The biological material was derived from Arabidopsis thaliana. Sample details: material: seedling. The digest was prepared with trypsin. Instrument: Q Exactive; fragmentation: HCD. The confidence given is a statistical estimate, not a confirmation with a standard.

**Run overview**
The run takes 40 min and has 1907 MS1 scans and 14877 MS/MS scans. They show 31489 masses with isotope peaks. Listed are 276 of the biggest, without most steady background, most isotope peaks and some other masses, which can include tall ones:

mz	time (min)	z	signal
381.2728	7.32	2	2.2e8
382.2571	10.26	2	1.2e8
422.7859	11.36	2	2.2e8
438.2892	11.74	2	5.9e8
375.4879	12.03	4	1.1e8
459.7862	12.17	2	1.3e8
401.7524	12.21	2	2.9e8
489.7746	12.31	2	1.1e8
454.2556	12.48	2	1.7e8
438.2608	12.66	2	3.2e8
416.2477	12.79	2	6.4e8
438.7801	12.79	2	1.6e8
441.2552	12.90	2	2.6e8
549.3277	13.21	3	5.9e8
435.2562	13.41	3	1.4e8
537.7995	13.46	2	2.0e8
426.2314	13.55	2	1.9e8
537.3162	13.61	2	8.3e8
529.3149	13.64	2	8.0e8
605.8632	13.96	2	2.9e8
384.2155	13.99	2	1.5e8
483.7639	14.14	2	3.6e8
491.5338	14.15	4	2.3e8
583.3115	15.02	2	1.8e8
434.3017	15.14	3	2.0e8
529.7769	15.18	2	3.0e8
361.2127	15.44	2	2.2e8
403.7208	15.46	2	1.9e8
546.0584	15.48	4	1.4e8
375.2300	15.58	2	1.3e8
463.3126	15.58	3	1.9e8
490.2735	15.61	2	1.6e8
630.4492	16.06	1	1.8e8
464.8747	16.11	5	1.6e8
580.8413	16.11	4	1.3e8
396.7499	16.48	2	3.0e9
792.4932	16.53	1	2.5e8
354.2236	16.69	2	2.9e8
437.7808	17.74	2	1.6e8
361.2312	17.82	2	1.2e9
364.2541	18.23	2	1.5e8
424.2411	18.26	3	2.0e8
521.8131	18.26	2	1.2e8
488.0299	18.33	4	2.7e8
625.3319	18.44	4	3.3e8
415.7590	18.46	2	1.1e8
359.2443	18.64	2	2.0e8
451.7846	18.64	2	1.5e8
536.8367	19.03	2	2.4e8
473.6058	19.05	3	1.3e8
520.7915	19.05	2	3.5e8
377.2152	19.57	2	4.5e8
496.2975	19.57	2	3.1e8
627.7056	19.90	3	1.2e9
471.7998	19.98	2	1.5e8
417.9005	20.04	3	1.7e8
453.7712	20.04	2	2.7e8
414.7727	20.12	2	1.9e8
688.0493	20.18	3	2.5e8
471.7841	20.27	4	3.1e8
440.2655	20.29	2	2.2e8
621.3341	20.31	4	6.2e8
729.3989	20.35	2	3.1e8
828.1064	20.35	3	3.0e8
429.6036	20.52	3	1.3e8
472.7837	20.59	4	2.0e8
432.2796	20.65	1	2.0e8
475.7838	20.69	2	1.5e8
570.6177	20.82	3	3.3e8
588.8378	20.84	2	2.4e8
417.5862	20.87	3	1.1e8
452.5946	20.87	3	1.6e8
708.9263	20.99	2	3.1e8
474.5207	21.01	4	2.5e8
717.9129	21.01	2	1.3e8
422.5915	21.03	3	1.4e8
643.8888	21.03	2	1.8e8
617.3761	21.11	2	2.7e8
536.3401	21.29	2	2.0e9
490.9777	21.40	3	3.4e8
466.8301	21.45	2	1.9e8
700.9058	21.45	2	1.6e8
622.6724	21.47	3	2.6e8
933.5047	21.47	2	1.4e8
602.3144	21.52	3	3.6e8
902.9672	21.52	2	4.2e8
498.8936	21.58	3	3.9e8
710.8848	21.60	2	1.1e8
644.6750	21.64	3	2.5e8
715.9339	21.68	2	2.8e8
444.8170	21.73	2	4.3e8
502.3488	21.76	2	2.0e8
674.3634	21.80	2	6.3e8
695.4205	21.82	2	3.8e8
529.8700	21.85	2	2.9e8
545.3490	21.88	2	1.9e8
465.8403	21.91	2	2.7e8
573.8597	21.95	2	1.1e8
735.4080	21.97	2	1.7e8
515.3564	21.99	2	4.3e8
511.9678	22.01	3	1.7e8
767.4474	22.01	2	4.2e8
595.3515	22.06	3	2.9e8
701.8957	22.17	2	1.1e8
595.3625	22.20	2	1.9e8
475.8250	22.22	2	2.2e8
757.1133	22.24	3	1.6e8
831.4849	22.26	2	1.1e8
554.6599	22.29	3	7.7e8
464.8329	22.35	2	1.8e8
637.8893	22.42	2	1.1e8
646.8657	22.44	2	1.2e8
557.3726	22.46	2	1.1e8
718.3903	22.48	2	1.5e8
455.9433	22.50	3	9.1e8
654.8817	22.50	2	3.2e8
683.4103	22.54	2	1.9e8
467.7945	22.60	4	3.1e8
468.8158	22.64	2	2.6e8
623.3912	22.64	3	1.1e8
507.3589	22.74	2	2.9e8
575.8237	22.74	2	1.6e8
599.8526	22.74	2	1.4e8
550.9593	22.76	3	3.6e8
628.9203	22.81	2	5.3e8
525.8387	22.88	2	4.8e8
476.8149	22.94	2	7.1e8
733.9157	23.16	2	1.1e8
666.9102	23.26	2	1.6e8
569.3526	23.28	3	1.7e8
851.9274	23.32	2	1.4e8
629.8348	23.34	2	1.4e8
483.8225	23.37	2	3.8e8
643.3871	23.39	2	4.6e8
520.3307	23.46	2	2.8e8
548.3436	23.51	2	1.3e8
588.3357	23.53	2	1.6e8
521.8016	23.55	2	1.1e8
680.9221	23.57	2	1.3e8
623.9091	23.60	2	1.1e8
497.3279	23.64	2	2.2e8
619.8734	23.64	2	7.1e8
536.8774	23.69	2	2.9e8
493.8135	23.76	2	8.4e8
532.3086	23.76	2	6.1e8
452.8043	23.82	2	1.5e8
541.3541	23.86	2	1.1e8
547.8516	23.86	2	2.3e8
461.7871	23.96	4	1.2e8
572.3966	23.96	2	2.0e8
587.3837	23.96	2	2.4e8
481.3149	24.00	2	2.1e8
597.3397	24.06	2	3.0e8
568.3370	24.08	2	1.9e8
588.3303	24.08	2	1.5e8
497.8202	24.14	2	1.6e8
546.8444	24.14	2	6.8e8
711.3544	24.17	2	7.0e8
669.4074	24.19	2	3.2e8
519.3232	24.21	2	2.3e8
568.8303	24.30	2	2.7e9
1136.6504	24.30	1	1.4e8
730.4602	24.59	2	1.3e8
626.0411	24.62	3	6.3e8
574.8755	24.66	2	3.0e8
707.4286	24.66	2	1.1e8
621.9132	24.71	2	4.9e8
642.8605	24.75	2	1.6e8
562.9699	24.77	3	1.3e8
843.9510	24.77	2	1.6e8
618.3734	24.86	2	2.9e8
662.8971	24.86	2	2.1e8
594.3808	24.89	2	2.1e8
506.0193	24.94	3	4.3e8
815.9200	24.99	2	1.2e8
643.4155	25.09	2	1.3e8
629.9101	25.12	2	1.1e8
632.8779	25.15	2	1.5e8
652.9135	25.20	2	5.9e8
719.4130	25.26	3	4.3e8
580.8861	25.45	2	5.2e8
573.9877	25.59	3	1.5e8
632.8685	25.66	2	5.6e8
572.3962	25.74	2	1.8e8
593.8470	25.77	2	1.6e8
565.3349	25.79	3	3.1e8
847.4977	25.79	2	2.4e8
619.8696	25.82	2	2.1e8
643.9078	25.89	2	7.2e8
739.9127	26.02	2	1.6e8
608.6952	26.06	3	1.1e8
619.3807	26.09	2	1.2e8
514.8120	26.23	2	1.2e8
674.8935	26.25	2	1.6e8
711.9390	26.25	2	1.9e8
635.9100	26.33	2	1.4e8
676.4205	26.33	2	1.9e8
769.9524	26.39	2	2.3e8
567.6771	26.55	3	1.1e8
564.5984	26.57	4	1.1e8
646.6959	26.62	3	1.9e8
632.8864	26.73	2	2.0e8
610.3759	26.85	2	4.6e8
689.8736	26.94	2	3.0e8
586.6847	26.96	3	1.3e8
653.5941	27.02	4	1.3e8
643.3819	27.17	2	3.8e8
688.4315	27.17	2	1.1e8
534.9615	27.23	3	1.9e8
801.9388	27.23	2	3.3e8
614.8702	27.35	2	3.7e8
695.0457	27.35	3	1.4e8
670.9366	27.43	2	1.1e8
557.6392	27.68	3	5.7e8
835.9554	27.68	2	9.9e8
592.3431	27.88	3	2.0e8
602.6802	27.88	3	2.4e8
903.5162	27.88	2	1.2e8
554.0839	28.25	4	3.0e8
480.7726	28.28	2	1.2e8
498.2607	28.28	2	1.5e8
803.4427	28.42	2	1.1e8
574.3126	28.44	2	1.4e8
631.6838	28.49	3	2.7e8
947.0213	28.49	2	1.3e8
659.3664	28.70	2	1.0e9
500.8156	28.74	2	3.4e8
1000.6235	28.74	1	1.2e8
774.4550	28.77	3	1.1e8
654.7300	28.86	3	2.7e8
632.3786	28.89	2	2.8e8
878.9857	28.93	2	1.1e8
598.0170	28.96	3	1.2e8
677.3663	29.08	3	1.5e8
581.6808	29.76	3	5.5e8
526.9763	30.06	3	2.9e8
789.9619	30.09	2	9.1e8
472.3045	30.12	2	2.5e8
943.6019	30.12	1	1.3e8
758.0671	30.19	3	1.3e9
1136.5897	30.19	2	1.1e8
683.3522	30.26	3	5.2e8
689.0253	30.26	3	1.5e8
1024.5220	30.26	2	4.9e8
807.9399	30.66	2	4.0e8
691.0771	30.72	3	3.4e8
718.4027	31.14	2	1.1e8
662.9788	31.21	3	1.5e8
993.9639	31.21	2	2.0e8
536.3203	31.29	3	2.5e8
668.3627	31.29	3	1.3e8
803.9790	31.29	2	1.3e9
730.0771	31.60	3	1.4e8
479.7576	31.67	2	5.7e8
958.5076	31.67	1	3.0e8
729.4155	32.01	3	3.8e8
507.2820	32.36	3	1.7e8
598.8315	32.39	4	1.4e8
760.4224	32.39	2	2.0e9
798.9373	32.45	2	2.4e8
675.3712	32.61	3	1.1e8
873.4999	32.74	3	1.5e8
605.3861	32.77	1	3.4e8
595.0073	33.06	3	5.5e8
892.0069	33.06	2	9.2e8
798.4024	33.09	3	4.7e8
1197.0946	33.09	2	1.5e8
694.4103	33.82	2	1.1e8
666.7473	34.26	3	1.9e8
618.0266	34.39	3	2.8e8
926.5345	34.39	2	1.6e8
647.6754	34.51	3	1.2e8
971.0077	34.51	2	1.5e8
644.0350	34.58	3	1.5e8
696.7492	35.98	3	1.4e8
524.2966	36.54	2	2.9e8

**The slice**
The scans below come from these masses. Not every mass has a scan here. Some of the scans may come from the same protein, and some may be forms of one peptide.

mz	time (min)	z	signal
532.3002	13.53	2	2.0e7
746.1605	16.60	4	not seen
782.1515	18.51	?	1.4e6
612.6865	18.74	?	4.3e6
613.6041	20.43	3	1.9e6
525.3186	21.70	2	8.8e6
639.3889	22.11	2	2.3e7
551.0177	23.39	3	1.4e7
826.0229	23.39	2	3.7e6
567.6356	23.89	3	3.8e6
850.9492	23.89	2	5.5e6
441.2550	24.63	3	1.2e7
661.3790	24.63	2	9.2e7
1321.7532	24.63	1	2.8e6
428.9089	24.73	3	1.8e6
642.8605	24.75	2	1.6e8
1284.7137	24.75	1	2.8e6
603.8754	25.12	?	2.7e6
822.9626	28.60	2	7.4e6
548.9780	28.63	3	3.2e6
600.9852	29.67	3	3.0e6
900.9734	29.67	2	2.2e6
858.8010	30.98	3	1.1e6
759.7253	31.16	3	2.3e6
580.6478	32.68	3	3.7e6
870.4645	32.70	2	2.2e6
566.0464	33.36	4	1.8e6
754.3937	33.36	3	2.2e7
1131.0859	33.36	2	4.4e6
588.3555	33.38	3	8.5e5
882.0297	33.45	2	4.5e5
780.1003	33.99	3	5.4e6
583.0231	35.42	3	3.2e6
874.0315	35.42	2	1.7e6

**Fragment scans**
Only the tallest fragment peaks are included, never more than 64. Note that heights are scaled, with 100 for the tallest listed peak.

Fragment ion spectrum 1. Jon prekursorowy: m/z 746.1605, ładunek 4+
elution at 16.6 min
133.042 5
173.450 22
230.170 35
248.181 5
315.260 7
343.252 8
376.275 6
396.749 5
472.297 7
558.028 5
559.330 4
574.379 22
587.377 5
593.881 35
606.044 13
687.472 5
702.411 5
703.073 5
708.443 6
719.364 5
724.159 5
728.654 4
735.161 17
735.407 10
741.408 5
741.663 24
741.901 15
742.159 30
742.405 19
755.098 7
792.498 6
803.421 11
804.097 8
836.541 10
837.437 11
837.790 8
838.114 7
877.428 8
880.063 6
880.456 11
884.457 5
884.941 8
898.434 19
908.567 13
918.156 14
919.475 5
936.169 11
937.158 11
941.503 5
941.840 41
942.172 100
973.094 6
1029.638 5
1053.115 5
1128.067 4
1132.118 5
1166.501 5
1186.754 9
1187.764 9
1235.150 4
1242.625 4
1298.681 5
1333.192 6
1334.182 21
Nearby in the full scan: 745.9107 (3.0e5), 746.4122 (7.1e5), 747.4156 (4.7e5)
Sequences that fit:
1. [+229.1629]-LESC[+57.0215]GTC[+57.0215]EGSGAK[+229.1629]PGTK[+229.1629]PTK[+229.1629] | 0.99
Protein: Chaperone protein dnaJ A6, chloroplastic (DJA6, Q9SJZ7)
Interpreted peaks: tag ion at 230.170, y7(2+) at 593.881, p-18(4+) at 741.663, y3 at 574.379, b13(2+) at 898.434, p-17(4+) at 741.901, y12(2+) at 908.567, y12(3+) at 606.044, b17(3+) at 803.421, y19(3+) at 880.456, y18(3+) at 837.437, y10(2+) at 836.541, y7 13C at 1187.764, y7 at 1186.754, b6 at 877.428, b1 at 343.252, b2 at 472.297, y16(3+) at 755.098, a1 at 315.260, y11(2+) at 880.063, y1 at 376.275, y13(2+) at 973.094, y14(3+) at 702.411, b4 at 719.364, y14(2+) at 1053.115, y16(2+) at 1132.118, y10(3+) at 558.028, b8 at 1166.501, Imm-C(cam) at 133.042, b3 at 559.330

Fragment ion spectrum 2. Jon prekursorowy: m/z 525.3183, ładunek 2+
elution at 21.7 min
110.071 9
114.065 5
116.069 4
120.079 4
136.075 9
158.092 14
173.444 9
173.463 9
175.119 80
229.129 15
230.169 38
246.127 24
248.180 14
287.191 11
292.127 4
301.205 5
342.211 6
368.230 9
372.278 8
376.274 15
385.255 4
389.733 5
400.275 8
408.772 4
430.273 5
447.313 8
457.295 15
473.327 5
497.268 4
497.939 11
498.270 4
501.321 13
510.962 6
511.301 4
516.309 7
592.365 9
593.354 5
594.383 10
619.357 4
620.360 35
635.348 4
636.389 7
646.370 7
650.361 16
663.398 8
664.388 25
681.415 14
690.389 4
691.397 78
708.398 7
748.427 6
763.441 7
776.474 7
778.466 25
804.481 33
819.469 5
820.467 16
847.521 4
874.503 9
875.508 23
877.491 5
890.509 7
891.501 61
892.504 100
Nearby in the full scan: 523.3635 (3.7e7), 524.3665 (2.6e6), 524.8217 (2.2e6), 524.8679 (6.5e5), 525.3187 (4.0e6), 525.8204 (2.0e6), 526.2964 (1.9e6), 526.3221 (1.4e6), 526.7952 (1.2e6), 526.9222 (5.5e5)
Sequences that fit:
1. [+229.1629]-GIGYALAR | 0.99
Protein: Chlorophyll(ide) b reductase NOL, chloroplastic (NOL, Q8LEU3)
Interpreted peaks: y1 at 175.119, b5 at 691.397, tag ion at 230.169, b4 at 620.360, b6 at 804.481, b7 at 875.508, y6 at 650.361, b3 at 457.295, y2-17 at 229.129, y1-17 at 158.092, b1 at 287.191, a4 at 592.365, Imm-Y at 136.075, a2 at 372.278, b2 at 400.275, a5 at 663.398, p-18(2+) at 516.309, y7 at 763.441, y3-17 at 342.211, y4 at 430.273, GYA internal at 292.127, a7 at 847.521

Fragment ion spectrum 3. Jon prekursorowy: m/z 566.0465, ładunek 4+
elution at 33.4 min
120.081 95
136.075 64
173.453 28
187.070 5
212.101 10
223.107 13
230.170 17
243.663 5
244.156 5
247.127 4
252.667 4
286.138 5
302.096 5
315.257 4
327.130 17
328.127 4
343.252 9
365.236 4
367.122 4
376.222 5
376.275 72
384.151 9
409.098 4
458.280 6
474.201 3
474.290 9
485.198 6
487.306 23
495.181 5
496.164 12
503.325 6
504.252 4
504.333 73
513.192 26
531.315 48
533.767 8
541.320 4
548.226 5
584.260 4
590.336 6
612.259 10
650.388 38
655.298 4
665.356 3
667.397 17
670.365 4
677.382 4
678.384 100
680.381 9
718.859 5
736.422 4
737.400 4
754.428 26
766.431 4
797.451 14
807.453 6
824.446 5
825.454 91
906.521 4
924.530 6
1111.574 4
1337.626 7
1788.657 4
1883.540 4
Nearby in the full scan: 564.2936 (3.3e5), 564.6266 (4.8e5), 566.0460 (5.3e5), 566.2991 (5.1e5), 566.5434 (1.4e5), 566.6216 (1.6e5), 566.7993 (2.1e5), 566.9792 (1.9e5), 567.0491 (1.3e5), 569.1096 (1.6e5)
Sequences that fit:
1. [+229.1629]-LMGFFPNDGEVASYQK[+229.1629] | 0.99
Protein: hypothetical protein (AT9943_LOCUS15790, A0A7G2EYR3)
Interpreted peaks: b4 at 678.384, Imm-F at 120.081, b5 at 825.454, y2 at 504.333, y1 at 376.275, Imm-Y at 136.075, b3 at 531.315, a4 at 650.388, y4 at 754.428, PNDGE internal at 513.192, y2-17 at 487.306, tag ion at 230.170, y3 at 667.397, PND internal at 327.130, a5 at 797.451, PNDGEV internal at 612.259, PN internal at 212.101, b2 at 474.290, b1 at 343.252, PNDG internal at 384.151, b10 at 1337.626, a3 at 503.325, y6 at 924.530, y2-17(2+) at 244.156, DGE internal at 302.096, y11(2+) at 718.859, GE internal at 187.070, GEV internal at 286.138, y4-18 at 736.422, y4-17 at 737.400, y6-18 at 906.521, a1 at 315.257, y2(2+) at 252.667

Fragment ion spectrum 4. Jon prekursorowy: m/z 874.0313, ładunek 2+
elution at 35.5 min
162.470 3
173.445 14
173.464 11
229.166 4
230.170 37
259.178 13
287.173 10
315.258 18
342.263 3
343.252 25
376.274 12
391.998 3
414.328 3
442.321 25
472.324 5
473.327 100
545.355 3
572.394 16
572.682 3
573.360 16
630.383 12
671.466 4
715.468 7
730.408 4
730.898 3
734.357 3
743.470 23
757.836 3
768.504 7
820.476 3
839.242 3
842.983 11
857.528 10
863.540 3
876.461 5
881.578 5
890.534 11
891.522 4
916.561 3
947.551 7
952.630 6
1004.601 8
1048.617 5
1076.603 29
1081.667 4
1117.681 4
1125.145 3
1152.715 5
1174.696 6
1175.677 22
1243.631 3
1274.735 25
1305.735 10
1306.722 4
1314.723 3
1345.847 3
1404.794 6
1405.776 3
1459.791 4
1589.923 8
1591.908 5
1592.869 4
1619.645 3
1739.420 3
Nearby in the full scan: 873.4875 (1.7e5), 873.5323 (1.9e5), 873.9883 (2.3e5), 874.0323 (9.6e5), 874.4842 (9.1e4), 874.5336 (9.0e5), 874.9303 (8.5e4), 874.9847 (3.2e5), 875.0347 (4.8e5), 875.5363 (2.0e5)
Sequences that fit:
1. [+229.1629]-IVMGLFGEVVPK[+229.1629] | 0.99
Protein: Peptidyl-prolyl cis-trans isomerase CYP20-3, chloroplastic (CYP20-3, P34791)
Interpreted peaks: y2 at 473.327, tag ion at 230.170, b8 at 1076.603, b2 at 442.321, b1 at 343.252, b10 at 1274.735, b5 at 743.470, b9 at 1175.677, a1 at 315.258, y3 at 572.394, b3 at 573.360, y1 at 376.274, b4 at 630.383, b6 at 890.534, y6 at 857.528, y10 at 1305.735, y7 at 1004.601, a5 at 715.468, b7 at 947.551, y9 at 1174.696, y11 at 1404.794, y4 at 671.466, y8 at 1117.681, a2 at 414.328

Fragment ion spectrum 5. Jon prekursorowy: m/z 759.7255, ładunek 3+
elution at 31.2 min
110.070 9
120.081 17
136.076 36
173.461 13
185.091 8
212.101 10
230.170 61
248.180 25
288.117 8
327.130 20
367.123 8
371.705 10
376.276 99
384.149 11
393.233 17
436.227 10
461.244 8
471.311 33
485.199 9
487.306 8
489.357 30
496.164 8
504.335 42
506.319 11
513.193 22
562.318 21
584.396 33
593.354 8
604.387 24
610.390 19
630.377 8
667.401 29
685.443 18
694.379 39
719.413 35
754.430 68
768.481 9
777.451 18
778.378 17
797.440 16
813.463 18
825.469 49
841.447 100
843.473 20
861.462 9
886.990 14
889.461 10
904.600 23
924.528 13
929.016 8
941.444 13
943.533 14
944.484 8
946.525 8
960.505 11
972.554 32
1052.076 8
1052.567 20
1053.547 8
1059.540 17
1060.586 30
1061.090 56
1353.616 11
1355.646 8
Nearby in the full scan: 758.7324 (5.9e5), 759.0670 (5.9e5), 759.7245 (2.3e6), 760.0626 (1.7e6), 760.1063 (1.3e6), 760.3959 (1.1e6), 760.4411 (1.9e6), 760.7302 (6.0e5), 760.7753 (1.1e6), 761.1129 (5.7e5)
Relative to scan 3, this peptide measures about 16.00 Da heavier. Recurring here: scan 3's y1, y2, y3, y4 and y6. Moved by the same mass: scan 3's b4 to 694.379, b5 to 841.447.
Sequences that fit:
1. [+229.1629]-LM[+15.9949]GFFPNDGEVASYQK[+229.1629] | 0.99
Protein: hypothetical protein (AT9943_LOCUS15790, A0A7G2EYR3)
Interpreted peaks: b5 at 841.447, y1 at 376.276, y4 at 754.430, tag ion at 230.170, y5 at 825.469, y2 at 504.335, b4 at 694.379, Imm-Y at 136.076, y3 at 667.401, PNDGE internal at 513.193, PND internal at 327.130, b5-64 at 777.451, Imm-F at 120.081, y6 at 924.528, PNDG internal at 384.149, b4-64 at 630.377, y2-17 at 487.306

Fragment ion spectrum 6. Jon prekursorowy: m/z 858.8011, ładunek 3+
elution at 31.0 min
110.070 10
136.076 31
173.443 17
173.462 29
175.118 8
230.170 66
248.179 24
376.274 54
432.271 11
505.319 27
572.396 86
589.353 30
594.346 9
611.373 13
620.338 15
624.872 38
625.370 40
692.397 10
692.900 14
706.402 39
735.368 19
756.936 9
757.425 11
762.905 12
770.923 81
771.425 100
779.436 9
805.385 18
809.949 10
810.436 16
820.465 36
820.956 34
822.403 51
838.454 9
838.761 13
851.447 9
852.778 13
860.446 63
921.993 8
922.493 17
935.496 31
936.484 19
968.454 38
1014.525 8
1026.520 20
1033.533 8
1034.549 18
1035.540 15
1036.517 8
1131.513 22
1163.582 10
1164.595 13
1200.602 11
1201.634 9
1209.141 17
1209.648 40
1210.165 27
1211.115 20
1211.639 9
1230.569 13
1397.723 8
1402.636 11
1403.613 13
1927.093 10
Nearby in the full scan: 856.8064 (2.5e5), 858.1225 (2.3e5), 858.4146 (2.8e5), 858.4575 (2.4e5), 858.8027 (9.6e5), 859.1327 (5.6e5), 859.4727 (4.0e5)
Sequences that fit:
1. [+229.1629]-FK[+229.1629]EISNAYEVLSDDEK[+229.1629] | 0.99
Protein: Chaperone protein dnaJ A6, chloroplastic (DJA6, Q9SJZ7)
Interpreted peaks: b9(2+) 13C at 771.425, b9(2+) at 770.923, tag ion at 230.170, y1 at 376.274, y5 at 822.403, b7(2+) 13C at 625.370, b8(2+) at 706.402, b7(2+) at 624.872, b10(2+) at 820.465, y6 at 935.496, Imm-Y at 136.076, b6(2+) at 589.353, y2 at 505.319, b14-18(2+) at 1026.520, y4 at 735.368, y5-17 at 805.385, y7 at 1034.549, y3 at 620.338, b14(2+) at 1035.540, y8 13C at 1164.595, b3(2+) at 432.271, y8 at 1163.582, y10 at 1397.723

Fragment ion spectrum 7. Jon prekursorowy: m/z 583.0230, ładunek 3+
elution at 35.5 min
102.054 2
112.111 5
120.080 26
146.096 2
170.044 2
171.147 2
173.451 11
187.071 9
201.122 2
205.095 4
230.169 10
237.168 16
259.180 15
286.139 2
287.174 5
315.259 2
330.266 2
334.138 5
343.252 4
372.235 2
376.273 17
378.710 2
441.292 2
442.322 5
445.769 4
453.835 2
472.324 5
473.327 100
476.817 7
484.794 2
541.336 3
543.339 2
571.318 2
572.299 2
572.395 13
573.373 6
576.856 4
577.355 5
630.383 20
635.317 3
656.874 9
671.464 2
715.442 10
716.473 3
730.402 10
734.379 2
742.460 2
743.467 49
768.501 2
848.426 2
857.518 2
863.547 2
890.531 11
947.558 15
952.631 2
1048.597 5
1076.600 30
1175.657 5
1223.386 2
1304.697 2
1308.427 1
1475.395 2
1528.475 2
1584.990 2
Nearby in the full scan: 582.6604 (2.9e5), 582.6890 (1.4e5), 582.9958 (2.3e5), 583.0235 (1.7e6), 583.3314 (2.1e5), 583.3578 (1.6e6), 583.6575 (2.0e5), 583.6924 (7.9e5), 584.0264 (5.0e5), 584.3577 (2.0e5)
The same neutral mass as scan 4, in a different charge state and at about the same time. The peaks in common include that scan's b7, b8, b9, y1, y2, y3, y4 and y6.
Sequences that fit:
1. [+229.1629]-IVMGLFGEVVPK[+229.1629] | 0.99
Protein: Peptidyl-prolyl cis-trans isomerase CYP20-3, chloroplastic (CYP20-3, P34791)
Interpreted peaks: y2 at 473.327, b5 at 743.467, b8 at 1076.600, Imm-F at 120.080, b4 at 630.383, y1 at 376.273, y2(2+) at 237.168, b7 at 947.558, y3 at 572.395, b6 at 890.531, tag ion at 230.169, GE internal at 187.071, FGE internal at 334.138, a8 at 1048.597, p-17(3+) at 577.355, b9 at 1175.657, b2 at 442.322, b1 at 343.252, FG internal at 205.095, GEV internal at 286.139, Imm-E at 102.054, y4 at 671.464, y6 at 857.518, a1 at 315.259

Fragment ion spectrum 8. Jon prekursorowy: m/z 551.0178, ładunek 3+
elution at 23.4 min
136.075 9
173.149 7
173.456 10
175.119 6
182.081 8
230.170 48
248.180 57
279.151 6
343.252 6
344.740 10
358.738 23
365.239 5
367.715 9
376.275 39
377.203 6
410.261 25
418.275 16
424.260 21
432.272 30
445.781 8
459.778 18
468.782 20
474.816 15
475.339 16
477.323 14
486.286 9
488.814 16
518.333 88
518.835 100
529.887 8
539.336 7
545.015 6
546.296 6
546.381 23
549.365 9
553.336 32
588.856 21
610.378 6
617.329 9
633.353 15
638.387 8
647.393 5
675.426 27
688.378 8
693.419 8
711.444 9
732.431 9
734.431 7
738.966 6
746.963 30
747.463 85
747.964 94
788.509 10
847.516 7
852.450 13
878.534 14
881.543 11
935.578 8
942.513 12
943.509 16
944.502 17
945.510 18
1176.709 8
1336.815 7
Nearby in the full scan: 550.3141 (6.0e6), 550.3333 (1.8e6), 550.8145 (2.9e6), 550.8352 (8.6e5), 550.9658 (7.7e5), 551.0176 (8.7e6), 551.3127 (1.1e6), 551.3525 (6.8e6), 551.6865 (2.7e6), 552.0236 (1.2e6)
Sequences that fit:
1. [+229.1629]-K[+229.1629]EFIEAVK[+229.1629] | 0.99
Protein: Glutathione S-transferase U20 (GSTU20, Q8L7C9)
Interpreted peaks: tag ion at 230.170, y1 at 376.275, b5(2+) at 553.336, b3(2+) at 432.272, y4 at 675.426, b2(2+) at 358.738, y3 at 546.381, b6(2+) at 588.856, y6-17(2+) at 459.778, b4(2+) at 488.814, y2 at 475.339, y5 at 788.509, b7(2+) at 638.387, y6 at 935.578, b6 at 1176.709, p-18(3+) at 545.015

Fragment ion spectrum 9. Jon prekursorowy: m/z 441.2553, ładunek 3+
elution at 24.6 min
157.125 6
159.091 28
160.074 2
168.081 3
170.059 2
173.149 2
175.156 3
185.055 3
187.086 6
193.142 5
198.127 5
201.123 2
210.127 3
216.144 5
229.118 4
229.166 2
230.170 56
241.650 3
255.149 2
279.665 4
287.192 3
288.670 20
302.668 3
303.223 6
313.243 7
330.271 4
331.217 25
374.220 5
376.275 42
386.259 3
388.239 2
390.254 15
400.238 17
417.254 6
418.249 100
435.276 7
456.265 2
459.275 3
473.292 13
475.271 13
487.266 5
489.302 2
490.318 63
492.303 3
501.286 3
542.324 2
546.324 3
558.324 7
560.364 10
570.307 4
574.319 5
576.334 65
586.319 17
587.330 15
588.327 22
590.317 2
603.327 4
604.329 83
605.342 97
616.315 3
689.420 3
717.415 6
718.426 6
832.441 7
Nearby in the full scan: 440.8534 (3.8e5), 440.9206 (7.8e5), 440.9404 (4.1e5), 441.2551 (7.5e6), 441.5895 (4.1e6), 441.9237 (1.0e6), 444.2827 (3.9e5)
Sequences that fit:
1. [+229.1629]-TSWLDNK[+229.1629] | 0.99
Protein: Peptidyl-prolyl cis-trans isomerase CYP20-3, chloroplastic (CYP20-3, P34791)
Interpreted peaks: b2 at 418.249, y3 at 605.342, b3 at 604.329, a3 at 576.334, y2 at 490.318, tag ion at 230.170, y1 at 376.275, Imm-W at 159.091, b1 at 331.217, b3-18 at 586.319, b2-18 at 400.238, a2 at 390.254, y3-18 at 587.330, y2-17 at 473.292, b5 at 832.441, y4 at 718.426, a1 at 303.223, b4 at 717.415, y6-18(2+) at 487.266, LD internal at 229.118, a4 at 689.420, LD-28 internal at 201.123

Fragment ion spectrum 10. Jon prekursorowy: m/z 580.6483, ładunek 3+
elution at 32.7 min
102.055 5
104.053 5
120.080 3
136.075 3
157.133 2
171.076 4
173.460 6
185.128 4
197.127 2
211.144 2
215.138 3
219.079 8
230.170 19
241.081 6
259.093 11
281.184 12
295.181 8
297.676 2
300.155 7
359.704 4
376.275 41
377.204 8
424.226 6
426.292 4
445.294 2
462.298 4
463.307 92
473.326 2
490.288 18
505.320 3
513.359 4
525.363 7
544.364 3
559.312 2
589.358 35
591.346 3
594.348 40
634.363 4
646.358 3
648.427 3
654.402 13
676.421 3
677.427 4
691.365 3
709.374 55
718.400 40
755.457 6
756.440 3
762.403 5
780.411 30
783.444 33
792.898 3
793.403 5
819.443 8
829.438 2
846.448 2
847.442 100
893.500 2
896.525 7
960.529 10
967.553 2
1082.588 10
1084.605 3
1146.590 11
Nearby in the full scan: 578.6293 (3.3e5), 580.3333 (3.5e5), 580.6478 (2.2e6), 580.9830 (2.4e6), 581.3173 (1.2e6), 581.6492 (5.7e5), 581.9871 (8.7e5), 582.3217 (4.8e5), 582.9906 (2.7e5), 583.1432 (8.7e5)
Sequences that fit:
1. [+229.1629]-M[+15.9949]LVEELADMSK[+229.1629] | 0.99
Protein: a variant or close relative of Chaperone protein dnaJ A6, chloroplastic (DJA6, Q9SJZ7)
Interpreted peaks: b5 at 847.442, y2 at 463.307, y4 at 709.374, y1 at 376.275, b4 at 718.400, y3 at 594.348, b3 at 589.358, b5-64 at 783.444, y5 at 780.411, tag ion at 230.170, b2 at 490.288, b4-64 at 654.402, EE internal at 259.093, b8 at 1146.590, b6 at 960.529, b8-64 at 1082.588, b1 at 377.204, a5 at 819.443, MS internal at 219.079, b6-64 at 896.525, LAD internal at 300.155, b3-64 at 525.363, EE-18 internal at 241.081, Imm-E at 102.055, y5-18 at 762.403, Imm-M at 104.053, a2 at 462.298, b2-64 at 426.292, LA internal at 185.128, y4-18 at 691.365, y6 at 893.500, b5-18 at 829.438, y2-18 at 445.294, LA-28 internal at 157.133, y3(2+) at 297.676, p-64(3+) at 559.312

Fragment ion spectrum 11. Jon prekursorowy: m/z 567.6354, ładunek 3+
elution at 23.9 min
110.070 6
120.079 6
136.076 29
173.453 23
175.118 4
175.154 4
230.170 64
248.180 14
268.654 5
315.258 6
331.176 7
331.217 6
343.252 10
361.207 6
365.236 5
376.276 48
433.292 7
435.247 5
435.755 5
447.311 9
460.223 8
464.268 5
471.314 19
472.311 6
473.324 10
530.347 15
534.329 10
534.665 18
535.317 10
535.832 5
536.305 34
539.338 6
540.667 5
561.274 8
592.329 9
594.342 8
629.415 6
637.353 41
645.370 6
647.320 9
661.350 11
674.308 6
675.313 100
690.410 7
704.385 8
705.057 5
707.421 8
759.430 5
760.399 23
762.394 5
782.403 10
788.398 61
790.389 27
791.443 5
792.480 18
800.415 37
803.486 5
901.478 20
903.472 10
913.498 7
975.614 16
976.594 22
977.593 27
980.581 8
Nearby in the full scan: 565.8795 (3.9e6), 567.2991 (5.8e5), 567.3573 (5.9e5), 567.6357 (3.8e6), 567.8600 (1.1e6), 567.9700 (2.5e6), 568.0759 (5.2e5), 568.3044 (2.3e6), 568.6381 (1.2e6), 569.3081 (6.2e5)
Sequences that fit:
1. [+229.1629]-DDTNILYTC[+57.0215]K[+229.1629] | 0.99
Protein: Chaperone protein dnaJ A6, chloroplastic (DJA6, Q9SJZ7)
Interpreted peaks: b4 at 675.313, tag ion at 230.170, b5 at 788.398, y1 at 376.276, y3 at 637.353, y4 at 800.415, y2 at 536.305, Imm-Y at 136.076, a5 at 760.399, b6 at 901.478, y4-18 at 782.403, a4 at 647.320, b3 at 561.274, b2 at 460.223, y5 at 913.498, y2(2+) at 268.654

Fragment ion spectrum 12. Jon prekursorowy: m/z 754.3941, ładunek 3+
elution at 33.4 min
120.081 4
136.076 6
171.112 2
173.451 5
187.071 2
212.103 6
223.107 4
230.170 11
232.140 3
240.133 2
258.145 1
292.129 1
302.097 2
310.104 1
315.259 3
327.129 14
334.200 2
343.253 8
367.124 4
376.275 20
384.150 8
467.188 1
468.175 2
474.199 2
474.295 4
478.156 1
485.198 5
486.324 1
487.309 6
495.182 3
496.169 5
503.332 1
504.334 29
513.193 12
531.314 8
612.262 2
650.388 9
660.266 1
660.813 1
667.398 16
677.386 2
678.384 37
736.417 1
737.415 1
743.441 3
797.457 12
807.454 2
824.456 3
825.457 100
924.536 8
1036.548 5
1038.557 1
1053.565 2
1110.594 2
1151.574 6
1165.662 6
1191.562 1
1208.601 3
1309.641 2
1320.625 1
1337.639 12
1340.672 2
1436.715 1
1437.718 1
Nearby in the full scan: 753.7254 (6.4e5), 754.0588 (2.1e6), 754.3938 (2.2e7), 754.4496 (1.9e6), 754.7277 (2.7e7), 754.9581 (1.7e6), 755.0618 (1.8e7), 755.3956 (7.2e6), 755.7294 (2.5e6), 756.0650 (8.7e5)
The same neutral mass as scan 3, at another charge and at about the same time. The peaks in common include scan 3's b3, b4, b5, b10, y1, y2, y3 and y6.
Sequences that fit:
1. [+229.1629]-LMGFFPNDGEVASYQK[+229.1629] | 0.99
Protein: hypothetical protein (AT9943_LOCUS15790, A0A7G2EYR3)
Interpreted peaks: b5 at 825.457, b4 at 678.384, y2 at 504.334, y1 at 376.275, y3 at 667.398, PND internal at 327.129, b10 at 1337.639, PNDGE internal at 513.193, a5 at 797.457, tag ion at 230.170, a4 at 650.388, b1 at 343.253, y6 at 924.536, PNDG internal at 384.150, b3 at 531.314, b8 at 1151.574, PN internal at 212.103, Imm-Y at 136.076, y2-17 at 487.309, b7 at 1036.548, b2 at 474.295, Imm-F at 120.081, a1 at 315.259, b9 at 1208.601, a10 at 1309.641, GE internal at 187.071, y8 at 1110.594, DGE internal at 302.097, FPND internal at 474.199, PNDGEV internal at 612.262, y7 at 1053.565, y3(2+) at 334.200, VAS-18 internal at 240.133, VA internal at 171.112, b10-17 at 1320.625, y4-18 at 736.417, b9-17 at 1191.562, YQ internal at 292.129, y2-18 at 486.324, VAS internal at 258.145, b11 13C at 1437.718, b11 at 1436.715

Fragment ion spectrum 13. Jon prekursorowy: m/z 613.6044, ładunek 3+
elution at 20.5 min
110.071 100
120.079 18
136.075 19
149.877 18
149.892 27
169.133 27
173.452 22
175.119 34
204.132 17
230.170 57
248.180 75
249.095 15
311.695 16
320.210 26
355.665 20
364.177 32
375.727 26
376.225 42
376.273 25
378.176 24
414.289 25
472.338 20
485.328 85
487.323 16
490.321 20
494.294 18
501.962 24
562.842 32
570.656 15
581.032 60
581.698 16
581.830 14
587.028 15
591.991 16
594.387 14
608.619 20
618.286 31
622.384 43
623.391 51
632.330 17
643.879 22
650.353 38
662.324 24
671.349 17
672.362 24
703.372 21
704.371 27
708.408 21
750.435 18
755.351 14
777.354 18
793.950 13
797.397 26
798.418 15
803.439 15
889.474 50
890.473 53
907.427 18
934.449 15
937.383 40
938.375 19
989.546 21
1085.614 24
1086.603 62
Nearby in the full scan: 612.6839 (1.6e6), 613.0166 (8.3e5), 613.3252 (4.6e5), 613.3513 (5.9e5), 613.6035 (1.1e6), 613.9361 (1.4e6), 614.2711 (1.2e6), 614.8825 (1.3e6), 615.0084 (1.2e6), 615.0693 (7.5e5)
Sequences that fit:
1. [+229.1629]-NC[+57.0215]NHFC[+57.0215]DVLC[+57.0215]DR | 0.55
Protein: PPPDE domain-containing protein (AXX17_At4g29600, A0A178V2G6), if the peptide is right
Interpreted peaks: Imm-H at 110.071, tag ion at 230.170, y7 at 937.383, y1 at 175.119, b3 at 618.286, b4(2+) at 378.176, y5 at 662.324, Imm-F at 120.079, y6 at 777.354, b4 at 755.351

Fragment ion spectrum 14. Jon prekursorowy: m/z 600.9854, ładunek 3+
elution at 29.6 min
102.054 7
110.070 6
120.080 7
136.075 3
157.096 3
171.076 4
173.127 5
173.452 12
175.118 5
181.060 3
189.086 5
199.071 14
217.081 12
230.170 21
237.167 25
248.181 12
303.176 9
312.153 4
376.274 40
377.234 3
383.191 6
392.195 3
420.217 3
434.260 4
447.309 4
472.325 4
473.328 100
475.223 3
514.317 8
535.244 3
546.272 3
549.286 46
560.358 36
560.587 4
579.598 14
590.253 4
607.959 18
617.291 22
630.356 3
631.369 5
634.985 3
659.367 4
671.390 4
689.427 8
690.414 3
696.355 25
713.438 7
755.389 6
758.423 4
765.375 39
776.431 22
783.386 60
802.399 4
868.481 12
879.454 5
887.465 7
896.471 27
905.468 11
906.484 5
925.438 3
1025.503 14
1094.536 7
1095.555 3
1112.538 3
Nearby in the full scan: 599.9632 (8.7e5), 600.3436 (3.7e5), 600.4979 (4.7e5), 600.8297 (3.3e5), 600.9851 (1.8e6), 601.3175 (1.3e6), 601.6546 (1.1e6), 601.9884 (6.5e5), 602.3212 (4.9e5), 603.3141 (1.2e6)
Sequences that fit:
1. [+229.1629]-FGN[+0.9840]FSIESESPK[+229.1629] | 0.99
Protein: Glutathione S-transferase U20 (GSTU20, Q8L7C9)
Interpreted peaks: y2 at 473.328, b5 at 783.386, b3 at 549.286, y1 at 376.274, b5-18 at 765.375, y3 at 560.358, b6 at 896.471, b4 at 696.355, y2(2+) at 237.167, y5 at 776.431, tag ion at 230.170, ES-18 internal at 199.071, b7 at 1025.503, ES internal at 217.081, y6 at 905.468, y6-18 at 887.465, b8-18 at 1094.536, Imm-F at 120.080, Imm-E at 102.054, a5 at 755.389, ES-28 internal at 189.086, b6-17 at 879.454, y5-18 at 758.423, y4-18 at 671.390, b2 at 434.260, b1 at 377.234, b8 at 1112.538

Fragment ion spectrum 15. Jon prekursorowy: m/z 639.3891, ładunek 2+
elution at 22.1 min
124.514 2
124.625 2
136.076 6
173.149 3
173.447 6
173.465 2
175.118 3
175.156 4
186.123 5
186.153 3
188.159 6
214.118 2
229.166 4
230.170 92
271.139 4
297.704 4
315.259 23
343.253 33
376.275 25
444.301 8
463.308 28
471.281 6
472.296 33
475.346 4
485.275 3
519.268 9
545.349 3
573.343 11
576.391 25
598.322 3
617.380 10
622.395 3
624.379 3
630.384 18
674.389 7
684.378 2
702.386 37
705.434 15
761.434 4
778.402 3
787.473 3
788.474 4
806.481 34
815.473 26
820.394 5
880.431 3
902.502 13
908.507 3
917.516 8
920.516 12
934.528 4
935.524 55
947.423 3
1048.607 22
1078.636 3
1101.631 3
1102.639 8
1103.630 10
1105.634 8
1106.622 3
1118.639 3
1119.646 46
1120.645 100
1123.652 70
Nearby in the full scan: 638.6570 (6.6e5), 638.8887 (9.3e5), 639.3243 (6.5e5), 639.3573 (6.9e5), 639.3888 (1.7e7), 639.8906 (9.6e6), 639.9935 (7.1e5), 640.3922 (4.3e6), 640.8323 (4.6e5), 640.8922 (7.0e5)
Sequences that fit:
1. [+229.1629]-IETELSK[+229.1629] | 0.95
Protein: 14-3-3-like protein GF14 nu (GRF7, Q96300) (or a close relative)
Interpreted peaks: tag ion at 230.170, y6 at 935.524, b4 at 702.386, y5 at 806.481, b1 at 343.253, b2 at 472.296, y2 at 463.308, b5 at 815.473, y1 at 376.275, y3 at 576.391, a1 at 315.259, p-18(2+) at 630.384, y4 at 705.434, b6 at 902.502, b3 at 573.343, a2 at 444.301, y6-18 at 917.516, a4 at 674.389, y5-18 at 788.474, a5 at 787.473, a3 at 545.349, b4-18 at 684.378

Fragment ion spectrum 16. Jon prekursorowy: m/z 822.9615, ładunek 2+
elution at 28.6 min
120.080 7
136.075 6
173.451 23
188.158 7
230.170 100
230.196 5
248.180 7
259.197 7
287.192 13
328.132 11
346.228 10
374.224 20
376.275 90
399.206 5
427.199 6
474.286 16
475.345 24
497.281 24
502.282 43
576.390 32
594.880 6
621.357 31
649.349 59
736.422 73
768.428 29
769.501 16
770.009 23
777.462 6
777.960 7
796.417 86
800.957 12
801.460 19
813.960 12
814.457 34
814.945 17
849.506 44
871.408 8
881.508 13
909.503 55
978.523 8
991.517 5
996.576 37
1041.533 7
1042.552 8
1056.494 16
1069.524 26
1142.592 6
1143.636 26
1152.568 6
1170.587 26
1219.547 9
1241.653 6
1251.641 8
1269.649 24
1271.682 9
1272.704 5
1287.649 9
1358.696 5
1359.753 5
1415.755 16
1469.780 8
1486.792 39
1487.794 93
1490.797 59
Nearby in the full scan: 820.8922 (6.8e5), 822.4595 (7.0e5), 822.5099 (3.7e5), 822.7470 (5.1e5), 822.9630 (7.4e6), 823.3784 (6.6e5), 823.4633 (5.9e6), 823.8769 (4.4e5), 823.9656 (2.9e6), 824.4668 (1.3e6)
Sequences that fit:
1. [+229.1629]-GSQFFIC[+57.0215]TVK[+229.1629] | 0.99
Protein: Peptidyl-prolyl cis-trans isomerase CYP20-3, chloroplastic (CYP20-3, P34791) (or a close relative)
Interpreted peaks: tag ion at 230.170, y1 at 376.275, b5 at 796.417, y4 at 736.422, b4 at 649.349, b6 at 909.503, y5 at 849.506, b3 at 502.282, y6 at 996.576, p-17(2+) at 814.457, y3 at 576.390, a4 at 621.357, a5 at 768.428, b8 at 1170.587, y7 at 1143.636, b7 at 1069.524, y2 at 475.345, b9 at 1269.649, b2 at 374.224, a3 at 474.286, a6 at 881.508, b1 at 287.192, p-18(2+) at 813.960, a2 at 346.228, b9-18 at 1251.641, a7 at 1041.533, a1 at 259.197, Imm-F at 120.080, b8-18 at 1152.568, a9 at 1241.653, a8 at 1142.592

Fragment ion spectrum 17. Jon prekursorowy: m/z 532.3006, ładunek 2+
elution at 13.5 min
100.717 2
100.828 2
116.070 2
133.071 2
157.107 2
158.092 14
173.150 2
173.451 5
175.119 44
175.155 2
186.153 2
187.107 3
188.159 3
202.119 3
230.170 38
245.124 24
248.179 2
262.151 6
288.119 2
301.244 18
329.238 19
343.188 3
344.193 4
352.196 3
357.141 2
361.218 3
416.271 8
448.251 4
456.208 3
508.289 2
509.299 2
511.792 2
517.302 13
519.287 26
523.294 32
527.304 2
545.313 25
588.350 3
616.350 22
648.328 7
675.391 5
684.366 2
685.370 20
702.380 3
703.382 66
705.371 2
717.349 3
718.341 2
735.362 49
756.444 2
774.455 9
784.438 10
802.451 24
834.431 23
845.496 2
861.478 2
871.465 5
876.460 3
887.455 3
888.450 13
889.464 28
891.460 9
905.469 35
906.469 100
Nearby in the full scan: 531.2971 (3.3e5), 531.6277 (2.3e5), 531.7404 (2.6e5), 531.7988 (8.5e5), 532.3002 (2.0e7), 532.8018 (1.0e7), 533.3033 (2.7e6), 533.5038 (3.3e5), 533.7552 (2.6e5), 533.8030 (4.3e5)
Sequences that fit:
1. [+229.1629]-VSEASVSR | 0.99
Protein: Transcription factor Pur-alpha 1 (PURA1, Q9SKZ1)
Interpreted peaks: b5 at 703.382, y7 at 735.362, y1 at 175.119, tag ion at 230.170, p-18(2+) at 523.294, y5 at 519.287, b3 at 545.313, y2-17 at 245.124, b6 at 802.451, b4 at 616.350, b5-18 at 685.370, b1 at 329.238, a1 at 301.244, y1-17 at 158.092, b6-18 at 784.438, a6 at 774.455, b2 at 416.271, y6 at 648.328, y2 at 262.151, b7-18 at 871.465, a5 at 675.391, y4 at 448.251, y3-17 at 344.193, y7-18 at 717.349, y3 at 361.218, SV internal at 187.107, y7-17 at 718.341, SEA internal at 288.119, b3-18 at 527.304, y1-18 at 157.107

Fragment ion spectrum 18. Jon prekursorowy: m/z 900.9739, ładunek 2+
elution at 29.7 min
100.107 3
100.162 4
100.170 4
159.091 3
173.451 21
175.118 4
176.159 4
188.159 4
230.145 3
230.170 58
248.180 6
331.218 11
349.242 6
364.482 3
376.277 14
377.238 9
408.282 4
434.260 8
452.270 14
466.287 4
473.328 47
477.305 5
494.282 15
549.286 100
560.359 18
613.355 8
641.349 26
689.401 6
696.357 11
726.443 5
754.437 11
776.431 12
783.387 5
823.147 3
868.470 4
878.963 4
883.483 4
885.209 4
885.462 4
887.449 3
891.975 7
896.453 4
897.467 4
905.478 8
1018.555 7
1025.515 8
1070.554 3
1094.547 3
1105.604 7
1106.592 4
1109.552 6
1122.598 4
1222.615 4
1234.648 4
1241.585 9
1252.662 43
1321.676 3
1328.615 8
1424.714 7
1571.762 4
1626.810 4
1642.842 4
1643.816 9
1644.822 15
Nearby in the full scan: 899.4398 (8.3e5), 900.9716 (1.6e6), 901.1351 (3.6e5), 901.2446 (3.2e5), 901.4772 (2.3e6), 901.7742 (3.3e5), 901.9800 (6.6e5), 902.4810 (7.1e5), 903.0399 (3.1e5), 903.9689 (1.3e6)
The same neutral mass as scan 14, at another charge and at about the same time. Recurring here: scan 14's b4, b5, b7, y1, y2, y3, y5 and y6.
Sequences that fit:
1. [+229.1629]-FGN[+0.9840]FSIESESPK[+229.1629] | 0.99
Protein: Glutathione S-transferase U20 (GSTU20, Q8L7C9)
Interpreted peaks: b3 at 549.286, tag ion at 230.170, y2 at 473.328, y9 at 1252.662, y3 at 560.359, y1 at 376.277, y5 at 776.431, b4 at 696.357, b9 at 1241.585, b1 at 377.238, b10 at 1328.615, y6 at 905.478, b2 at 434.260, b7 at 1025.515, y8 at 1105.604, y11 at 1424.714, y7 at 1018.555, p-18(2+) at 891.975, y4 at 689.401, a1 at 349.242, b5 at 783.387, y9-18 at 1234.648, b8-18 at 1094.547

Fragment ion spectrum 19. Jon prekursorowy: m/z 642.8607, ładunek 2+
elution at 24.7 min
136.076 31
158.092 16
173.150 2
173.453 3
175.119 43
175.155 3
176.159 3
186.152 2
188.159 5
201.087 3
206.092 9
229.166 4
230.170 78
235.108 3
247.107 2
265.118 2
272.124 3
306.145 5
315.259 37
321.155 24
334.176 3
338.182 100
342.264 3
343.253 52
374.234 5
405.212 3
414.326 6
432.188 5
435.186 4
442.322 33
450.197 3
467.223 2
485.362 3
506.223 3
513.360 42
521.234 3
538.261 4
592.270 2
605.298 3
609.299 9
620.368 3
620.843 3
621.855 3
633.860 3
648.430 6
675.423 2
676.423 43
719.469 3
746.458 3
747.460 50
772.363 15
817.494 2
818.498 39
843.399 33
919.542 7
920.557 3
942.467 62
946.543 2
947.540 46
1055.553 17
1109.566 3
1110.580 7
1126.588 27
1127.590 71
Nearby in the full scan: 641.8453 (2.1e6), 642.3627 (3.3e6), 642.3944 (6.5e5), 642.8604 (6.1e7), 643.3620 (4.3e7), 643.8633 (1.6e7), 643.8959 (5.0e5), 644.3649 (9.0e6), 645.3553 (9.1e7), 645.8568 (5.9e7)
Sequences that fit:
1. [+229.1629]-IVAYAAEYR | 0.99
Protein: Glutathione S-transferase U20 (GSTU20, Q8L7C9)
Interpreted peaks: y2 at 338.182, tag ion at 230.170, y8 at 942.467, b1 at 343.253, b5 at 747.460, b7 at 947.540, b4 at 676.423, y1 at 175.119, b3 at 513.360, b6 at 818.498, a1 at 315.259, b2 at 442.322, y7 at 843.399, Imm-Y at 136.076, y2-17 at 321.155, y1-17 at 158.092, y6 at 772.363, y5 at 609.299, a7 at 919.542, a2 at 414.326, a4 at 648.430, AYA internal at 306.145, y4 at 538.261, YAAE internal at 435.186, p-18(2+) at 633.860, VAY internal at 334.176, a5 at 719.469, AAE internal at 272.124, AE internal at 201.087, y3-17 at 450.197, y4-17 at 521.234, AY internal at 235.108, a3 at 485.362, VAYA internal at 405.212, y3 at 467.223, y5-17 at 592.270

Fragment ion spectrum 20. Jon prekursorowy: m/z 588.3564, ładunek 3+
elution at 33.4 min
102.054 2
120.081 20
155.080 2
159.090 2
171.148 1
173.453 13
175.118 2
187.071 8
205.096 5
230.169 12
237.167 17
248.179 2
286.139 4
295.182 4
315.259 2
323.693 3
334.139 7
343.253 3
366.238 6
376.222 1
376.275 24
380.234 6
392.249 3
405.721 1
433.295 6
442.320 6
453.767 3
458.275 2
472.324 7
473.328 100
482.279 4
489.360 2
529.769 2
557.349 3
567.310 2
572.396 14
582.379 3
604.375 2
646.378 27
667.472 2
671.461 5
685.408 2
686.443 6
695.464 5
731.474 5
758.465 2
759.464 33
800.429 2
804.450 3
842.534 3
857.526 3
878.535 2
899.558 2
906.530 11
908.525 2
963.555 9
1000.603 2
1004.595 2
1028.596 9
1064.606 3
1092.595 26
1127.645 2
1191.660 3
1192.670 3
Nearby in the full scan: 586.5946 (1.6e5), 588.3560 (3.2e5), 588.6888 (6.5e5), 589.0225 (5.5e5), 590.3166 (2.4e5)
Against scan 4, this peptide measures about 16.00 Da heavier. Recurring here: scan 4's b1, b2, y1, y2, y3, y4, y6 and y7. Moved by the same mass: scan 4's b4 to 646.378, b5 to 759.464, b6 to 906.530, b7 to 963.555, b8 to 1092.595.
Sequences that fit:
1. [+229.1629]-IVM[+15.9949]GLFGEVVPK[+229.1629] | 0.99
Protein: Peptidyl-prolyl cis-trans isomerase CYP20-3, chloroplastic (CYP20-3, P34791)
Interpreted peaks: y2 at 473.328, b5 at 759.464, b4 at 646.378, b8 at 1092.595, y1 at 376.275, Imm-F at 120.081, y2(2+) at 237.167, y3 at 572.396, tag ion at 230.169, b6 at 906.530, b8-64 at 1028.596, b7 at 963.555, GE internal at 187.071, FGE internal at 334.139, b2 at 442.320, FG internal at 205.096, b5-64 at 695.464, y4 at 671.461, GEV internal at 286.139, b6-64 at 842.534, b9 13C at 1192.670, b9 at 1191.660, b1 at 343.253, b4-64 at 582.379, a8 at 1064.606, y6 at 857.526, a6 at 878.535, b7-64 at 899.558, a1 at 315.259, Imm-E at 102.054, y7 at 1004.595

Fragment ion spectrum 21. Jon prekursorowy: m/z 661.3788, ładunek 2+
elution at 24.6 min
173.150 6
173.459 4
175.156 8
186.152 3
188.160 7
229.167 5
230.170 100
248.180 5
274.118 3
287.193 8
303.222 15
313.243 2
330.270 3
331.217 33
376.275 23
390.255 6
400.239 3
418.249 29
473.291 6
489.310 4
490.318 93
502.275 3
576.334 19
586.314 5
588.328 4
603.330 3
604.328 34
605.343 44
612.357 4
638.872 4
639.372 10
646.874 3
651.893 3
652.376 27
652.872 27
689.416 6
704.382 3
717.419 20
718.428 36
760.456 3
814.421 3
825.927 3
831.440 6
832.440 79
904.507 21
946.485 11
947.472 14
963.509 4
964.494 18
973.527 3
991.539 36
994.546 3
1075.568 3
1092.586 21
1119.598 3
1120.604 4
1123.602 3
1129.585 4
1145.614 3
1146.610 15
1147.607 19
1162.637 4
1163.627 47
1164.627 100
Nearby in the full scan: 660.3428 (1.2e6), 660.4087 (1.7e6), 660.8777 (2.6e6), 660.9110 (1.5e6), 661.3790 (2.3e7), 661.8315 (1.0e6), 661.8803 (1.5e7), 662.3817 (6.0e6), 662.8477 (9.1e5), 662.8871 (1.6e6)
Same neutral mass as scan 9, in a different charge state and at about the same time. Shared peaks include that scan's b2, b3, b4, b5, y1, y2, y3 and y4.
Sequences that fit:
1. [+229.1629]-TSWLDNK[+229.1629] | 0.99
Protein: Peptidyl-prolyl cis-trans isomerase CYP20-3, chloroplastic (CYP20-3, P34791)
Interpreted peaks: tag ion at 230.170, y2 at 490.318, b5 at 832.440, y3 at 605.343, y6 at 991.539, y4 at 718.428, b3 at 604.328, b1 at 331.217, b2 at 418.249, p-18(2+) 13C at 652.872, p-18(2+) at 652.376, y1 at 376.275, y5 at 904.507, b4 at 717.419, a3 at 576.334, a1 at 303.222, b6 at 946.485, y2-17 at 473.291, a2 at 390.255, a4 at 689.416, b3-18 at 586.314, b2-18 at 400.239, y6-18 at 973.527, SW internal at 274.118, b5-18 at 814.421

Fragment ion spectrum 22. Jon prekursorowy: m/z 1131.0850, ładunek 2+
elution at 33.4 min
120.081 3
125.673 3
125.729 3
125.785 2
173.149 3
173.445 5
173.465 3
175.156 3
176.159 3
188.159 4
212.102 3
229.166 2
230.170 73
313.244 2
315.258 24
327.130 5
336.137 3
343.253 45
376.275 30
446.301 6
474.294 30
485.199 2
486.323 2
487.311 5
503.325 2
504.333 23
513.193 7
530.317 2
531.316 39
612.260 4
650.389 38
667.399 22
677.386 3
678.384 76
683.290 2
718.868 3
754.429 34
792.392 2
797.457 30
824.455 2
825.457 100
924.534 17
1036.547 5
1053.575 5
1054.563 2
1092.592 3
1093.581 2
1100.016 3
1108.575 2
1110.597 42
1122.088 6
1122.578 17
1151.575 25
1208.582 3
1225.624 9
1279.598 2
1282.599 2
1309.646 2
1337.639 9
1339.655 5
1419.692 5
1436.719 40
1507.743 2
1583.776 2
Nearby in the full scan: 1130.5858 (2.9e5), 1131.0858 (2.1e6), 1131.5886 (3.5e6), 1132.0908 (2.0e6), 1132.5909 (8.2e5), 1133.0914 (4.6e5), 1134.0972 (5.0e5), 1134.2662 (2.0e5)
The same neutral mass as scan 3, in a different charge state and at about the same time. Recurring here: scan 3's b5, b10, y1, y2, y3, y4, y6 and y11(2+).
Sequences that fit:
1. [+229.1629]-LMGFFPNDGEVASYQK[+229.1629] | 0.99
Protein: hypothetical protein (AT9943_LOCUS15790, A0A7G2EYR3)
Interpreted peaks: b5 at 825.457, b4 at 678.384, tag ion at 230.170, b1 at 343.253, y8 at 1110.597, b3 at 531.316, a4 at 650.389, y4 at 754.429, y1 at 376.275, b2 at 474.294, a5 at 797.457, b8 at 1151.575, a1 at 315.258, y2 at 504.333, y3 at 667.399, y6 at 924.534, p-17(2+) at 1122.578, b10 at 1337.639, y9 at 1225.624, PNDGE internal at 513.193, p-18(2+) at 1122.088, a2 at 446.301, b11-17 at 1419.692, PND internal at 327.130, y10 at 1339.655, y2-17 at 487.311, b7 at 1036.547, y7 at 1053.575, PNDGEV internal at 612.260, Imm-F at 120.081, MGF internal at 336.137, PN internal at 212.102, y11(2+) at 718.868, y8-18 at 1092.592, a3 at 503.325, y12 at 1583.776, b12 at 1507.743, a10 at 1309.646, y12(2+) at 792.392, y8-17 at 1093.581, y2-18 at 486.323

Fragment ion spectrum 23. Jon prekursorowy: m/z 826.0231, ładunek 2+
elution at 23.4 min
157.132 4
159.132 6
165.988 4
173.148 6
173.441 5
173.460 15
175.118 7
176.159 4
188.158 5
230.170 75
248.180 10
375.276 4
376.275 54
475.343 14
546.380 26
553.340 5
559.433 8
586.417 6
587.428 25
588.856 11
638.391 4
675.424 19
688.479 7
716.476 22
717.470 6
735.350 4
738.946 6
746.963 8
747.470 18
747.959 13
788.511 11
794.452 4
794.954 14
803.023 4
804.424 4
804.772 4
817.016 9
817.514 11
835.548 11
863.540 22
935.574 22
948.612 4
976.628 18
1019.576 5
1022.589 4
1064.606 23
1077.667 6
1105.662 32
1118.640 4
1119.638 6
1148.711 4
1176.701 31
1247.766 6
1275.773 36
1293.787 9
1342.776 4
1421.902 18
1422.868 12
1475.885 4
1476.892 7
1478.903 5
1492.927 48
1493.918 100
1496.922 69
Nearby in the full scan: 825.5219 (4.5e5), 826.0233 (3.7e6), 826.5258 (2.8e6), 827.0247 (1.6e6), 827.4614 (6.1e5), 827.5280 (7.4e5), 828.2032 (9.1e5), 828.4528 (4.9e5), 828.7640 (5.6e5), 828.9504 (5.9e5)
Same neutral mass as scan 8, in a different charge state and at about the same time. Recurring here: that scan's b6(2+), b7(2+), y1, y2, y3, y4, y5 and y6.
Sequences that fit:
1. [+229.1629]-K[+229.1629]EFIEAVK[+229.1629] | 0.99
Protein: Glutathione S-transferase U20 (GSTU20, Q8L7C9)
Interpreted peaks: tag ion at 230.170, y1 at 376.275, b7 at 1275.773, b5 at 1105.662, b6 at 1176.701, y3 at 546.380, b1 at 587.428, y7 at 1064.606, b3 at 863.540, y6 at 935.574, b2 at 716.476, y4 at 675.424, b4 at 976.628, y2 at 475.343, a3 at 835.548, b6(2+) at 588.856, p-17(2+) at 817.514, y5 at 788.511, p-18(2+) at 817.016, a1 at 559.433, a2 at 688.479, a5 at 1077.667, b5(2+) at 553.340, a6 at 1148.711, b7(2+) at 638.391

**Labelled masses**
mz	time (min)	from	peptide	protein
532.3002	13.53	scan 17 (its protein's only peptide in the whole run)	[+229.1629]-VSEASVSR	PURA1 (rests on one peptide)
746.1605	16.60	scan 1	[+229.1629]-LESC[+57.0215]GTC[+57.0215]EGSGAK[+229.1629]PGTK[+229.1629]PTK[+229.1629]	DJA6
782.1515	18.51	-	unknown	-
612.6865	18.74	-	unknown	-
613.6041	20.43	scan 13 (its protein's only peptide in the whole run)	[+229.1629]-NC[+57.0215]NHFC[+57.0215]DVLC[+57.0215]DR (uncertain)	PPPDE domain-containing protein (A0A178V2G6), if the peptide is right (rests on one peptide)
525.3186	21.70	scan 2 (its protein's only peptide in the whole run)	[+229.1629]-GIGYALAR	NOL (rests on one peptide)
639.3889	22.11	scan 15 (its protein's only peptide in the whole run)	[+229.1629]-IETELSK[+229.1629]	GRF7 (or a close relative) (rests on one peptide)
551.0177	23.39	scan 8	[+229.1629]-K[+229.1629]EFIEAVK[+229.1629]	GSTU20
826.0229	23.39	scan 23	[+229.1629]-K[+229.1629]EFIEAVK[+229.1629]	GSTU20
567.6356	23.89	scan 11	[+229.1629]-DDTNILYTC[+57.0215]K[+229.1629]	DJA6
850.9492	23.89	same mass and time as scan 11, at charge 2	[+229.1629]-DDTNILYTC[+57.0215]K[+229.1629]	DJA6
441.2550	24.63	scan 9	[+229.1629]-TSWLDNK[+229.1629]	CYP20-3
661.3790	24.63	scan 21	[+229.1629]-TSWLDNK[+229.1629]	CYP20-3
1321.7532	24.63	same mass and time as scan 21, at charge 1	[+229.1629]-TSWLDNK[+229.1629]	CYP20-3
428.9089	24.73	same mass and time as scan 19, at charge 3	[+229.1629]-IVAYAAEYR	GSTU20
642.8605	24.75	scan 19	[+229.1629]-IVAYAAEYR	GSTU20
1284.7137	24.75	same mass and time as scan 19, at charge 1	[+229.1629]-IVAYAAEYR	GSTU20
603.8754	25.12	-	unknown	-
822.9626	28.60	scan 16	[+229.1629]-GSQFFIC[+57.0215]TVK[+229.1629]	CYP20-3 (or a close relative)
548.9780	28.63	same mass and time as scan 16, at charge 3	[+229.1629]-GSQFFIC[+57.0215]TVK[+229.1629]	CYP20-3 (or a close relative)
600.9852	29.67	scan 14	[+229.1629]-FGN[+0.9840]FSIESESPK[+229.1629]	GSTU20
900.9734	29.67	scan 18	[+229.1629]-FGN[+0.9840]FSIESESPK[+229.1629]	GSTU20
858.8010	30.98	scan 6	[+229.1629]-FK[+229.1629]EISNAYEVLSDDEK[+229.1629]	DJA6
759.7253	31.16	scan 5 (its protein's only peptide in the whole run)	[+229.1629]-LM[+15.9949]GFFPNDGEVASYQK[+229.1629]	hypothetical protein (A0A7G2EYR3) (rests on one peptide)
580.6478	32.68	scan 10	[+229.1629]-M[+15.9949]LVEELADMSK[+229.1629]	a variant or close relative of DJA6
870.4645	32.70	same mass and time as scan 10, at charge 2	[+229.1629]-M[+15.9949]LVEELADMSK[+229.1629]	a variant or close relative of DJA6
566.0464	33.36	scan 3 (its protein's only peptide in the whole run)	[+229.1629]-LMGFFPNDGEVASYQK[+229.1629]	hypothetical protein (A0A7G2EYR3) (rests on one peptide)
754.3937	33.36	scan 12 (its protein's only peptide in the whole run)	[+229.1629]-LMGFFPNDGEVASYQK[+229.1629]	hypothetical protein (A0A7G2EYR3) (rests on one peptide)
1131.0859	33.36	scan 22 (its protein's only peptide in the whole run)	[+229.1629]-LMGFFPNDGEVASYQK[+229.1629]	hypothetical protein (A0A7G2EYR3) (rests on one peptide)
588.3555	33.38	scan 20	[+229.1629]-IVM[+15.9949]GLFGEVVPK[+229.1629]	CYP20-3
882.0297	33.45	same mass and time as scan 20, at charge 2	[+229.1629]-IVM[+15.9949]GLFGEVVPK[+229.1629]	CYP20-3
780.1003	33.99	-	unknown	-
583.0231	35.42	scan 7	[+229.1629]-IVMGLFGEVVPK[+229.1629]	CYP20-3
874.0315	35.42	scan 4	[+229.1629]-IVMGLFGEVVPK[+229.1629]	CYP20-3

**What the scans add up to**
- Scans 1, 6, 10 and 11: 4 peptides of Chaperone protein dnaJ A6, chloroplastic (DJA6, Q9SJZ7) or of its close relatives.
- Scans 4, 7, 9, 16, 20 and 21: 3 peptides of Peptidyl-prolyl cis-trans isomerase CYP20-3, chloroplastic (CYP20-3, P34791). These scans cover residues 111-122 and 200-216 of its 260 residues. 1 of the peptides could also come from a close relative.
- Scans 8, 14, 18, 19 and 23: 3 peptides of Glutathione S-transferase U20 (GSTU20, Q8L7C9). These scans cover residues 126-133, 170-181 and 205-213 of its 217 residues.